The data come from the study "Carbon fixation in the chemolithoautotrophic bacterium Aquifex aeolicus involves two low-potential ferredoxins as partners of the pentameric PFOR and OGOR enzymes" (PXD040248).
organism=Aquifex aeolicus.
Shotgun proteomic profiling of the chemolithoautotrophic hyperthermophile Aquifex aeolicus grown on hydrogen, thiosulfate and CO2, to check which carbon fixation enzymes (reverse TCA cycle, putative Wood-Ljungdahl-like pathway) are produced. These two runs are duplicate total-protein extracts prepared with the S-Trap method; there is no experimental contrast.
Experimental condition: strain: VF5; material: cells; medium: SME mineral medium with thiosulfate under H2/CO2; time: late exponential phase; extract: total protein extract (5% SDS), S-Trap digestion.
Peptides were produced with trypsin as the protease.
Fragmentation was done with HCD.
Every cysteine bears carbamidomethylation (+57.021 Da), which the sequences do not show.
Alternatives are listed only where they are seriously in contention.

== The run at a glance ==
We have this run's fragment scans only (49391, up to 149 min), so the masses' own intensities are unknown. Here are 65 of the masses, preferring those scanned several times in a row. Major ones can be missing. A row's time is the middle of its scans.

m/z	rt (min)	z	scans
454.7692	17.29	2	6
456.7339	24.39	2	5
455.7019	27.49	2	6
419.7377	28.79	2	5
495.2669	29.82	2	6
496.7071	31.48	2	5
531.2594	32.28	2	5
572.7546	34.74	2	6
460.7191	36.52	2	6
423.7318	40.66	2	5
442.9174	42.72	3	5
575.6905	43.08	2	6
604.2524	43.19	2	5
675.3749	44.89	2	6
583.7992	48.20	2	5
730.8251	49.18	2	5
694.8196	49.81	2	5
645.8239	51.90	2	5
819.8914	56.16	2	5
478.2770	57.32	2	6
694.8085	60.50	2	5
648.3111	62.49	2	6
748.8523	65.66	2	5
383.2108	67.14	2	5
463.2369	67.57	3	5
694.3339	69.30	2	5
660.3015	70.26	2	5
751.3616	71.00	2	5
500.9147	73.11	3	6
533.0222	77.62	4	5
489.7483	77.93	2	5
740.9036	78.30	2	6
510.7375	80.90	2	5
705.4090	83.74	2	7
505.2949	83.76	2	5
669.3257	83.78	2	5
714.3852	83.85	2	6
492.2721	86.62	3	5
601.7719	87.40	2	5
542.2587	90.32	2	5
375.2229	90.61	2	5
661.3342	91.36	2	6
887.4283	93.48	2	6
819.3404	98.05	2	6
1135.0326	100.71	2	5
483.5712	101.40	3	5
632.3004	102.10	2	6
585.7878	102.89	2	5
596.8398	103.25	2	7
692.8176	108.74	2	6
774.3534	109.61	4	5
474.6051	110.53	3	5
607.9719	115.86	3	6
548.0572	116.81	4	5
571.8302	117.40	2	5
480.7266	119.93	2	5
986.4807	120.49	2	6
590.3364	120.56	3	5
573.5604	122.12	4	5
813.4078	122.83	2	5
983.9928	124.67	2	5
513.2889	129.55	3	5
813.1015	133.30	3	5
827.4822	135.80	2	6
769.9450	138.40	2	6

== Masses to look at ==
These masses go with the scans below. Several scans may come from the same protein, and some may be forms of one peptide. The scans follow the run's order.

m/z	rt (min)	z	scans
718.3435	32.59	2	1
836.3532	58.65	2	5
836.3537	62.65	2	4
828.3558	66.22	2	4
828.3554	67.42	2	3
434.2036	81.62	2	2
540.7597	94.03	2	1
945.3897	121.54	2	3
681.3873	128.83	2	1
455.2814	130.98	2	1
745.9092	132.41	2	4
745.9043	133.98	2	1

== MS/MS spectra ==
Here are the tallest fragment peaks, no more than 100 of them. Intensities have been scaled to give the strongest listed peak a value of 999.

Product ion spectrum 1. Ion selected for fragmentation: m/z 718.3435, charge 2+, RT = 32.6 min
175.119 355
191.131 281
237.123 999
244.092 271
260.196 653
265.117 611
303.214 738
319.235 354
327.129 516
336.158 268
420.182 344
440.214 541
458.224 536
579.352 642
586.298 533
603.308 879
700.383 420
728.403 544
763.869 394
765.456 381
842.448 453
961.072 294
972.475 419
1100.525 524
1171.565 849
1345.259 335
Fragment matches:
175.119 y1
237.123 a2
244.092 EN internal
265.117 b2
303.214 y2
336.158 b3
586.298 y10 2+
728.403 y6
842.448 y7
1100.525 y9
1171.565 y10
Possible sequences:
* TYAEENPNVDKR (confidence 0.99)
Protein: ResB-like domain-containing protein (aq_2082, O67856)

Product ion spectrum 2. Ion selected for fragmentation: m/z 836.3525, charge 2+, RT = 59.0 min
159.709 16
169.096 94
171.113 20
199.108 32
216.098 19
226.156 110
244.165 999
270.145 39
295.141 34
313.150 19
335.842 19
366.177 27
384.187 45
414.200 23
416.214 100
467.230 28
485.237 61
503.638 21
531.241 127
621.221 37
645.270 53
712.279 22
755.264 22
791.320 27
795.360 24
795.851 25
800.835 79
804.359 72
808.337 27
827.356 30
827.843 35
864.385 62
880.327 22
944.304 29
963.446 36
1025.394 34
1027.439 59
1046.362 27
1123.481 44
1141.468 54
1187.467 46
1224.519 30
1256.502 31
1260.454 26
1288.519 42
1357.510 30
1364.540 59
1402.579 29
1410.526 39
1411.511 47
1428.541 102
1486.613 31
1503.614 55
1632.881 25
Fragment matches:
169.096 b2
171.113 PT-CO internal
199.108 PT internal
216.098 TN internal
226.156 y2-H2O
244.165 y2
270.145 b3
295.141 PTN-H2O internal
313.150 PTN internal
366.177 b4-H2O
384.187 b4
414.200 PTNT internal
416.214 y4
467.230 b5-H2O
485.237 b5
531.241 y5
645.270 b6
800.835 y14 2+
804.359 parent-CH4SO 2+
808.337 b7
827.356 parent-H2O 2+
827.843 parent-NH3 2+
864.385 y8
963.446 y9-CH4SO
1027.439 y9
1141.468 b10
1187.467 y10
1224.519 y11-CH4SO
1256.502 b11
1288.519 y11
1364.540 b13-CH4SO
1402.579 y12
1410.526 b13-H2O
1411.511 b13-NH3
1428.541 b13
1503.614 y13
Possible sequences:
* APTNTCYSM(+15.99)VN(+0.98)GDPK (confidence 0.99)
Protein: Flavocytochrome C sulfide dehydrogenase (dhsU, O66598)

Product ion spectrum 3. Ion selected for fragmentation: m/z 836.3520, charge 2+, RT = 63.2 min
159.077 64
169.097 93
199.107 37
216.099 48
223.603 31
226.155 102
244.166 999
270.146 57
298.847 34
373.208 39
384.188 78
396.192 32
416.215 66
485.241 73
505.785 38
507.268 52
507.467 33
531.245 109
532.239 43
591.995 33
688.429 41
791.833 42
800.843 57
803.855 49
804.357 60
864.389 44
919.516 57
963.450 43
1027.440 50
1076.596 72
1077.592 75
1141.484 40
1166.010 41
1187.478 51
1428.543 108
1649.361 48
The same precursor as scan 2, but 4 min later. Recurring here: that scan's b13, y2, y4, y5, y8, y9, y10 and y14 2+.
Fragment matches:
169.097 b2
199.107 PT internal
216.099 TN internal
226.155 y2-H2O
244.166 y2
270.146 b3
384.188 b4
416.215 y4
485.241 b5
531.245 y5
791.833 y14-H2O 2+
800.843 y14 2+
804.357 parent-CH4SO 2+
864.389 y8
963.450 y9-CH4SO
1027.440 y9
1141.484 b10
1187.478 y10
1428.543 b13
Possible sequences:
* APTNTCYSM(+15.99)VN(+0.98)GDPK (confidence 0.99)
Protein: Flavocytochrome C sulfide dehydrogenase (dhsU, O66598)

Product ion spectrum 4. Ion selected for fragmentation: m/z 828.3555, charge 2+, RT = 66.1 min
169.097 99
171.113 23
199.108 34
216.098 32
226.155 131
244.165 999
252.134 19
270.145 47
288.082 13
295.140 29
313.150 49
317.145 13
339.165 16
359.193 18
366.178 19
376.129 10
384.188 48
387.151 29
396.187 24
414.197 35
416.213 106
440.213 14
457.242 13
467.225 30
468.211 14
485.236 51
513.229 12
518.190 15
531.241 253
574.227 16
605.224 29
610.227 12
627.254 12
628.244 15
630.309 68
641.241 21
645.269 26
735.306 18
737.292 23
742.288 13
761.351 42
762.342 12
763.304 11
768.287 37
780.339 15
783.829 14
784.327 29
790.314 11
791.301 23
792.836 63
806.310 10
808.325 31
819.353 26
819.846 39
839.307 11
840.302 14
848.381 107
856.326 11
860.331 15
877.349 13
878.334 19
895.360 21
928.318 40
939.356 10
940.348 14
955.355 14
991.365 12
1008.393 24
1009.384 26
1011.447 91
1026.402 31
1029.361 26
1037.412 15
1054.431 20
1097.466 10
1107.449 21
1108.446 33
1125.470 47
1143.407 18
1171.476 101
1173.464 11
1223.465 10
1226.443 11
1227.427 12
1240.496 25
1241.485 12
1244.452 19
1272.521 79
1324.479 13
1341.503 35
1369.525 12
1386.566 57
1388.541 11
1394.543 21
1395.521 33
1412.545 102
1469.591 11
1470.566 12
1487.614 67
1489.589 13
Compared with scan 3, this peptide measures about 15.99 Da lighter. Shared peaks include that scan's b2, b3, b4, b5, y2, y4 and y5. Moved by the same mass: that scan's b10 to 1125.470, b13 to 1412.545, y8 to 848.381, y9 to 1011.447, y10 to 1171.476.
Fragment matches:
169.097 b2
171.113 PT-CO internal
199.108 PT internal
216.098 TN internal
226.155 y2-H2O
244.165 y2
252.134 b3-H2O
270.145 b3
288.082 N(+0.98)GD internal
295.140 PTN-H2O internal
313.150 PTN internal
317.145 TNT internal
359.193 y3
366.178 b4-H2O
376.129 NTC internal
384.188 b4
387.151 VN(+0.98)GD internal
414.197 PTNT internal
416.213 y4
457.242 a5
467.225 b5-H2O
468.211 b5-NH3
485.236 b5
513.229 y5-H2O
531.241 y5
574.227 PTNTC internal
627.254 b6-H2O
628.244 b6-NH3
630.309 y6
645.269 b6
735.306 y13-H2O 2+
737.292 PTNTCY internal
761.351 y7
780.339 a7
783.829 y14-H2O 2+
784.327 y14-NH3 2+
790.314 b7-H2O
791.301 b7-NH3
792.836 y14 2+
808.325 b7
819.353 parent-H2O 2+
819.846 parent-NH3 2+
848.381 y8
877.349 b8-H2O
878.334 b8-NH3
895.360 b8
1008.393 b9-H2O
1009.384 b9-NH3
1011.447 y9
1026.402 b9
1107.449 b10-H2O
1108.446 b10-NH3
1125.470 b10
1171.476 y10
1223.465 b11-NH3
1240.496 b11
1272.521 y11
1386.566 y12
1394.543 b13-H2O
1395.521 b13-NH3
1412.545 b13
1469.591 y13-H2O
1487.614 y13
Possible sequences:
* APTNTCYSMVN(+0.98)GDPK (confidence 0.99)
Protein: Flavocytochrome C sulfide dehydrogenase (dhsU, O66598)

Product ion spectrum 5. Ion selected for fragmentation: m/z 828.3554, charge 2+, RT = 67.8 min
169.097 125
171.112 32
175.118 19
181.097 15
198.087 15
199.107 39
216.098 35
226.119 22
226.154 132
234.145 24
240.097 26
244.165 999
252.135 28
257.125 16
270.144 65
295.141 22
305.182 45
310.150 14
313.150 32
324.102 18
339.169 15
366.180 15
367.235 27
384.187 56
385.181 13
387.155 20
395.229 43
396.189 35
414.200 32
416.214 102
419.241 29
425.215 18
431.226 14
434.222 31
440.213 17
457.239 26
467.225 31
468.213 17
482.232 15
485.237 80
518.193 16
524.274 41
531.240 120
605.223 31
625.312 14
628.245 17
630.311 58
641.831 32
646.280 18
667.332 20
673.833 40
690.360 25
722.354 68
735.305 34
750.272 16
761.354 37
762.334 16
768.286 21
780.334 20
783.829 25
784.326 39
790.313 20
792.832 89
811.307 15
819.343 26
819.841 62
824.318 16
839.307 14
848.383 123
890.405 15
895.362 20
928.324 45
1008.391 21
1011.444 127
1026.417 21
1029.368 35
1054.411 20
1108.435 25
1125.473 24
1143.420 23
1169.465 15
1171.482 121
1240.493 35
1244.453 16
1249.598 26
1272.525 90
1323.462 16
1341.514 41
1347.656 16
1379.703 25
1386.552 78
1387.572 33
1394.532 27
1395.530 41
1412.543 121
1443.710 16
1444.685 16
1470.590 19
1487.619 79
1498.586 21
The same precursor as scan 4, but 2 min later. Recurring here: scan 4's y7, y8, y9, y10, y11, y12, y13 and y14 2+.
Fragment matches:
169.097 b2
171.112 PT-CO internal
181.097 PT-H2O internal
198.087 TN-H2O internal
199.107 PT internal
216.098 TN internal
226.154 y2-H2O
244.165 y2
252.135 b3-H2O
270.144 b3
295.141 PTN-H2O internal
313.150 PTN internal
324.102 CY internal
366.180 b4-H2O
384.187 b4
414.200 PTNT internal
416.214 y4
457.239 a5
467.225 b5-H2O
468.213 b5-NH3
485.237 b5
531.240 y5
628.245 b6-NH3
630.311 y6
735.305 y13-H2O 2+
761.354 y7
783.829 y14-H2O 2+
784.326 y14-NH3 2+
790.313 b7-H2O
792.832 y14 2+
819.343 parent-H2O 2+
819.841 parent-NH3 2+
848.383 y8
895.362 b8
1008.391 b9-H2O
1011.444 y9
1026.417 b9
1108.435 b10-NH3
1125.473 b10
1171.482 y10
1240.493 b11
1272.525 y11
1386.552 y12
1394.532 b13-H2O
1395.530 b13-NH3
1412.543 b13
1470.590 y13-NH3
1487.619 y13
Possible sequences:
* APTNTCYSMVN(+0.98)GDPK (confidence 0.99)
Protein: Flavocytochrome C sulfide dehydrogenase (dhsU, O66598)

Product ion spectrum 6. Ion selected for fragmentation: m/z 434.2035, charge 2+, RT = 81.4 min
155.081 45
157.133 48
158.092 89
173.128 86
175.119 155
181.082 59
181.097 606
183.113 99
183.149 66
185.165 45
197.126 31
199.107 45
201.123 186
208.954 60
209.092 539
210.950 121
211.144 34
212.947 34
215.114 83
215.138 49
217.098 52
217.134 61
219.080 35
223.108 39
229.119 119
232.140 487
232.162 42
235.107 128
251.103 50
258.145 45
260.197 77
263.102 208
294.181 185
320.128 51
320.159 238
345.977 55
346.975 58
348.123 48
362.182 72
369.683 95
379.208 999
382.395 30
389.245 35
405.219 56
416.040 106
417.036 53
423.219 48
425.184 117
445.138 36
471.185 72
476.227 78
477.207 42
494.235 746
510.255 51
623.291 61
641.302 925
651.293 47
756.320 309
Fragment matches:
158.092 y1-NH3
175.119 y1
199.107 a2
209.092 b2-H2O
215.114 y2-NH3
232.140 y2
235.107 FD-CO internal
263.102 FD internal
362.182 y3-NH3
369.683 y6 2+
379.208 y3
471.185 b4-H2O
476.227 y4-H2O
477.207 y4-NH3
494.235 y4
623.291 y5-H2O
641.302 y5
Possible sequences:
* EPFDFGR (confidence 0.99)
Protein: ResB-like domain-containing protein (aq_2082, O67856)

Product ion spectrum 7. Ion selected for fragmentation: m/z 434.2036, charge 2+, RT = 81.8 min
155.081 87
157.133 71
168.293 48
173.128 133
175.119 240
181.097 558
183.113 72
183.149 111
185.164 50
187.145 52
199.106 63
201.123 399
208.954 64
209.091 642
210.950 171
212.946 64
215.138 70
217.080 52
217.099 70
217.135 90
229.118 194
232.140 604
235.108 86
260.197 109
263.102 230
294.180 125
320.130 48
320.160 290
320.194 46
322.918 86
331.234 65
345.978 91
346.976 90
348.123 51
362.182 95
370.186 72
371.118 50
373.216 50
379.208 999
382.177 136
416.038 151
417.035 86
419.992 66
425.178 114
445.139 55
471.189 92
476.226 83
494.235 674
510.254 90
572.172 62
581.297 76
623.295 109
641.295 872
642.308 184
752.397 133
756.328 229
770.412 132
The same precursor as scan 6 and at about the same time. The peaks in common include scan 6's y1, y2, y3 and y4.
Fragment matches:
175.119 y1
199.106 a2
209.091 b2-H2O
232.140 y2
235.108 FD-CO internal
263.102 FD internal
362.182 y3-NH3
379.208 y3
471.189 b4-H2O
476.226 y4-H2O
494.235 y4
623.295 y5-H2O
Possible sequences:
* EPFDFGR (confidence 0.99)
Protein: ResB-like domain-containing protein (aq_2082, O67856)

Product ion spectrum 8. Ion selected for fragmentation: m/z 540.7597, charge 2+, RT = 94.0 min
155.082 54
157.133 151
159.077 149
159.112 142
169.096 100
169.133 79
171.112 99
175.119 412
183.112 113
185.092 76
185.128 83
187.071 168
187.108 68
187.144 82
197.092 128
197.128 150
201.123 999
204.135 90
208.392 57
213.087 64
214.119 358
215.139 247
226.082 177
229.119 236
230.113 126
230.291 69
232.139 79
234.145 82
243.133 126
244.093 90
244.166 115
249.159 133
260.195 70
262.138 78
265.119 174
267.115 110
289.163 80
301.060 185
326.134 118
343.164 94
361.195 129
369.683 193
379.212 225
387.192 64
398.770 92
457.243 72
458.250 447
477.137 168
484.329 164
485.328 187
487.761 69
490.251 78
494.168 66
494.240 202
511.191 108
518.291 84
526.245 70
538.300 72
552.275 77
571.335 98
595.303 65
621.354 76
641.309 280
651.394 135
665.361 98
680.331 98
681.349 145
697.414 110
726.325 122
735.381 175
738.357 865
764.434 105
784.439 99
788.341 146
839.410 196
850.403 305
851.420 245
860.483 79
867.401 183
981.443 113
Compared with scan 7, the neutral mass is about 213.11 Da heavier. The peaks in common include scan 7's y1, y2, y3 and y4.
Fragment matches:
175.119 y1
197.092 b2-NH3
214.119 b2
232.139 y2
326.134 b3-NH3
343.164 b3
369.683 y6 2+
379.212 y3
494.240 y4
641.309 y5
738.357 y6
867.401 y7
981.443 y8
Possible sequences:
* VNEPFDFGR (confidence 0.99)
Protein: ResB-like domain-containing protein (aq_2082, O67856)

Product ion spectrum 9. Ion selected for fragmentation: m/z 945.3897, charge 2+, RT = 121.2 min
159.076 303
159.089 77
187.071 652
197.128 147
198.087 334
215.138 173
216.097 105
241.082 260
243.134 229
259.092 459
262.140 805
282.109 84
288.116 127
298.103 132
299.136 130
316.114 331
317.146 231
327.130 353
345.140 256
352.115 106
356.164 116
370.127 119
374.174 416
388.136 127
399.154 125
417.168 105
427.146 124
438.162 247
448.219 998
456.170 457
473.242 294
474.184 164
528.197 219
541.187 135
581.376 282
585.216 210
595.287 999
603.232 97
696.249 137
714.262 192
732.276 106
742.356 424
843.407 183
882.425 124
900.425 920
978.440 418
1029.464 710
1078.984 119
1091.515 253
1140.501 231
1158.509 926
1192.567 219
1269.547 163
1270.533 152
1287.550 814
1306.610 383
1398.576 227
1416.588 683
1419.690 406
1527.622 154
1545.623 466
Fragment matches: none made
Possible sequences: no reliable match

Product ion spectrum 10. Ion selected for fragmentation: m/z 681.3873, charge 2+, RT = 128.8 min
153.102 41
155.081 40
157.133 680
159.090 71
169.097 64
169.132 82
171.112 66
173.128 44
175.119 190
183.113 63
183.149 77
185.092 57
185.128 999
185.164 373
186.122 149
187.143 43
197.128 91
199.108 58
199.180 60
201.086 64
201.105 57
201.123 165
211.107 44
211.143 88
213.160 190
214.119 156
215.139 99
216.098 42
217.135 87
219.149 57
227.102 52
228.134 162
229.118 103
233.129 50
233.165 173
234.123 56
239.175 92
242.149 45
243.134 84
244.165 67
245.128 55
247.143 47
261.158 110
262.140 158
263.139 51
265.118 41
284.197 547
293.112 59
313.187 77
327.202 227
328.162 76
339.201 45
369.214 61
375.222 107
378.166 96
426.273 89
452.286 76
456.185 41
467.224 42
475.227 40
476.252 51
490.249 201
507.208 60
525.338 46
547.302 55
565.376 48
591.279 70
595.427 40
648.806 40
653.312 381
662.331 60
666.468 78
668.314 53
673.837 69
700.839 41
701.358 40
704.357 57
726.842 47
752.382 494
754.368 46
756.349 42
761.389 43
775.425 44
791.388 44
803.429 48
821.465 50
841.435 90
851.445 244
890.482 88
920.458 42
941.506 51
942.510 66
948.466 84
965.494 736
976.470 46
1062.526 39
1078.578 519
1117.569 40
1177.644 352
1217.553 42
Fragment matches:
157.133 a2
185.128 b2
185.164 IV-CO internal
186.122 NV-CO internal
201.123 DI-CO internal
213.160 IV internal
214.119 NV internal
228.134 IN internal
229.118 DI internal
262.140 y2
263.139 VY internal
284.197 b3
313.187 NVV internal
327.202 VIN internal
375.222 y3
378.166 VYD internal
426.273 VINV internal
476.252 NVVY internal
490.249 y4
507.208 YDID internal
653.312 y5
752.382 y6
851.445 y7
948.466 y8-NH3
965.494 y8
1078.578 y9
1177.644 y10
Possible sequences:
* AIVINVVYDIDK (confidence 0.99)
Protein: Flavocytochrome C sulfide dehydrogenase (dhsU, O66598)

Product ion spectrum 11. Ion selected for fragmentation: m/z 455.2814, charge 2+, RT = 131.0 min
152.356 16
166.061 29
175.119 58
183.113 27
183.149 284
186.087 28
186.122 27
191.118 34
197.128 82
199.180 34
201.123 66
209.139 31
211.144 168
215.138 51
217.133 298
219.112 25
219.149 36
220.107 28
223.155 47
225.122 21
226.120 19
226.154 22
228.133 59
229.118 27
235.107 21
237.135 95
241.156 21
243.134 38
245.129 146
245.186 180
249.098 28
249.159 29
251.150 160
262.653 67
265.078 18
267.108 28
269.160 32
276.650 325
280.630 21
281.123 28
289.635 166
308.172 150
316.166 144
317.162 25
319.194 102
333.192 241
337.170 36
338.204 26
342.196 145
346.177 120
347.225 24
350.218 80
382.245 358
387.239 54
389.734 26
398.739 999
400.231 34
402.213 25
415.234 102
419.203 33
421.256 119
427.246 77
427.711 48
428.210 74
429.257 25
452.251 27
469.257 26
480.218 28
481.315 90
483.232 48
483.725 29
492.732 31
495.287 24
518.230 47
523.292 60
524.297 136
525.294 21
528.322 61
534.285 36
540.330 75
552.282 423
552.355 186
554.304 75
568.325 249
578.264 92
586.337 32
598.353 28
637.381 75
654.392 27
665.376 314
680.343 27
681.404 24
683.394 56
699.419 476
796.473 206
Fragment matches:
183.149 a2
191.118 FA-CO internal
209.139 VH-CO internal
211.144 b2
217.133 PF-CO internal
219.112 FA internal
223.155 HL-CO internal
237.135 VH internal
241.156 y4 2+
245.129 PF internal
245.186 y2
251.150 HL internal
308.172 AVH internal
316.166 PFA internal
333.192 b6 2+
350.218 y6 2+
382.245 y3
389.734 b7 2+
398.739 y7 2+
415.234 PFAV internal
421.256 AVHL internal
481.315 y4
528.322 b5
552.355 y5
637.381 a6
665.376 b6
699.419 y6
796.473 y7
Possible sequences:
* LPFAVHLI (confidence 0.99)
Protein: ResB-like domain-containing protein (aq_2082, O67856)

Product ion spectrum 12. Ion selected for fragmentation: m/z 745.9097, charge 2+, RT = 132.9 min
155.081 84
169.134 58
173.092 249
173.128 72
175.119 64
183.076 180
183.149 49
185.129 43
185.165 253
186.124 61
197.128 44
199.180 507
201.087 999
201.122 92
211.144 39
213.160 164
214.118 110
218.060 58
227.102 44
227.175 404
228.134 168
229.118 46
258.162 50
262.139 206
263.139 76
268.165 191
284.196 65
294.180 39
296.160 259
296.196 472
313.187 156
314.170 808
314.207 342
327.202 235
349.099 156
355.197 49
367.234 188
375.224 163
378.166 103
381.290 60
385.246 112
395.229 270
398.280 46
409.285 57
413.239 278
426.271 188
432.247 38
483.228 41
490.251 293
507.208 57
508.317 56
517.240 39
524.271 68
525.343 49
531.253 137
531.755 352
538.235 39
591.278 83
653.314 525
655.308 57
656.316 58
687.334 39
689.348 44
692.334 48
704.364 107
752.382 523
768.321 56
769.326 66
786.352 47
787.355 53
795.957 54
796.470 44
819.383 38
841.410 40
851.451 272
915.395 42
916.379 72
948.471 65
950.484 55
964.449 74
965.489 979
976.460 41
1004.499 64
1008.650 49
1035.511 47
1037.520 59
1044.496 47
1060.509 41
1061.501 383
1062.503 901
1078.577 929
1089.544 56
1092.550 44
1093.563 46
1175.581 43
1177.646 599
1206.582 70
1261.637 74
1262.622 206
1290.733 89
Compared with scan 10, the neutral mass is about 129.04 Da heavier. The peaks in common include scan 10's y3, y4, y5, y6, y7, y8, y9 and y10. Shifted by that mass: scan 10's b2 to 314.170 (b3 here), b3 to 413.239 (b4 here).
Fragment matches:
173.092 a2
183.076 b2-H2O
185.129 AI internal
185.165 IV-CO internal
186.124 NV-CO internal
201.087 b2
201.122 DI-CO internal
213.160 IV internal
214.118 NV internal
228.134 IN internal
229.118 DI internal
262.139 y2
263.139 VY internal
284.196 AIV internal
296.160 b3-H2O
313.187 NVV internal
314.170 b3
327.202 VIN internal
375.224 y3
378.166 VYD internal
385.246 a4
395.229 b4-H2O
413.239 b4
426.271 VINV internal
490.251 y4
507.208 YDID internal
508.317 b5-H2O
653.314 y5
752.382 y6
851.451 y7
948.471 y8-NH3
965.489 y8
1078.577 y9
1177.646 y10
1290.733 y11
Possible sequences:
* EAIVINVVYDIDK (confidence 0.99)
Protein: Flavocytochrome C sulfide dehydrogenase (dhsU, O66598)
Probable co-eluting peptide: ILSLPPVTEMMEK, 2+, precursor 744.40. Ions: b2 227.175, b3 314.207, y4 538.235, y6 768.321, y8 964.449, y9 1061.501

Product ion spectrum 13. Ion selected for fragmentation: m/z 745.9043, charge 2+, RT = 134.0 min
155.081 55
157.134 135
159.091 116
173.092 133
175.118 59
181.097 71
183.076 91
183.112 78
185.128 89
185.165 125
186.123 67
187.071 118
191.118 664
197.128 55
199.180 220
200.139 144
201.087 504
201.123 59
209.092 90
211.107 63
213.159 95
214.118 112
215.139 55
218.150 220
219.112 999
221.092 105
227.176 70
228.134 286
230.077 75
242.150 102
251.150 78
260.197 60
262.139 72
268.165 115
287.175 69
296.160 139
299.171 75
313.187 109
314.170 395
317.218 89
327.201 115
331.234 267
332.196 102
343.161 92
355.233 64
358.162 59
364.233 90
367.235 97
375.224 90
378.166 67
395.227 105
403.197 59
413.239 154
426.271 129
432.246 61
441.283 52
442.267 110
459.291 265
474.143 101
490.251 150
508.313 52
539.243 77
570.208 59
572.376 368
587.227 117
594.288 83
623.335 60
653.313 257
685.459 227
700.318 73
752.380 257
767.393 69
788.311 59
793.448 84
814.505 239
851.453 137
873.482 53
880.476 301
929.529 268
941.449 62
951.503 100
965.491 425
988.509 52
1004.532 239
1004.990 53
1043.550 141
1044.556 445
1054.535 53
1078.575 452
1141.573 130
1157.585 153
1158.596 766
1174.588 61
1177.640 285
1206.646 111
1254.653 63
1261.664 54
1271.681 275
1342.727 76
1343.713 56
Same precursor as scan 12. Recurring here: scan 12's y3, y4, y5, y6, y7, y8, y9 and y10.
Fragment matches:
173.092 a2
183.076 b2-H2O
201.087 b2
262.139 y2
296.160 b3-H2O
313.187 NVV internal
314.170 b3
327.201 VIN internal
375.224 y3
378.166 VYD internal
395.227 b4-H2O
413.239 b4
426.271 VINV internal
490.251 y4
508.313 b5-H2O
623.335 b6-NH3
653.313 y5
752.380 y6
851.453 y7
965.491 y8
1078.575 y9
1177.640 y10
Possible sequences:
* EAIVINVVYDIDK (confidence 0.90)
Protein: Flavocytochrome C sulfide dehydrogenase (dhsU, O66598)
Probable co-eluting peptide: FALNDDEILQLAK, 2+, precursor 745.40. Ions: y2 218.150, b2 219.112, y3 331.234, b3 332.196, y4 459.291, y5 572.376, y6 685.459, y7 814.505, y8 929.529, y9 1044.556, y10 1158.596, y11 1271.681, y12 1342.727

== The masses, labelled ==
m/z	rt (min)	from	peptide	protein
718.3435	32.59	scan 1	TYAEENPNVDKR	ResB-like domain-containing protein (O67856)
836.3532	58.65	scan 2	APTNTCYSM(+15.99)VN(+0.98)GDPK	dhsU
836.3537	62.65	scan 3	APTNTCYSM(+15.99)VN(+0.98)GDPK	dhsU
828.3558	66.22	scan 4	APTNTCYSMVN(+0.98)GDPK	dhsU
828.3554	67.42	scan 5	APTNTCYSMVN(+0.98)GDPK	dhsU
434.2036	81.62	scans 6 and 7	EPFDFGR	ResB-like domain-containing protein (O67856)
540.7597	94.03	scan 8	VNEPFDFGR	ResB-like domain-containing protein (O67856)
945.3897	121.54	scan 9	not assigned	-
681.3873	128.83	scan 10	AIVINVVYDIDK	dhsU
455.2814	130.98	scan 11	LPFAVHLI	ResB-like domain-containing protein (O67856)
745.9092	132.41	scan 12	EAIVINVVYDIDK	dhsU
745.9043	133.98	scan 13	EAIVINVVYDIDK	dhsU

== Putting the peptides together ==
- Scans 1, 6, 7, 8 and 11: 4 peptides of ResB-like domain-containing protein (aq_2082, O67856). These scans cover residues 280-287, 293-304 and 332-340 of its 537 residues.
- Scans 2, 3, 4, 5, 10, 12 and 13: 3 peptides of Flavocytochrome C sulfide dehydrogenase (dhsU, O66598). These scans cover residues 372-399 of its 436 residues.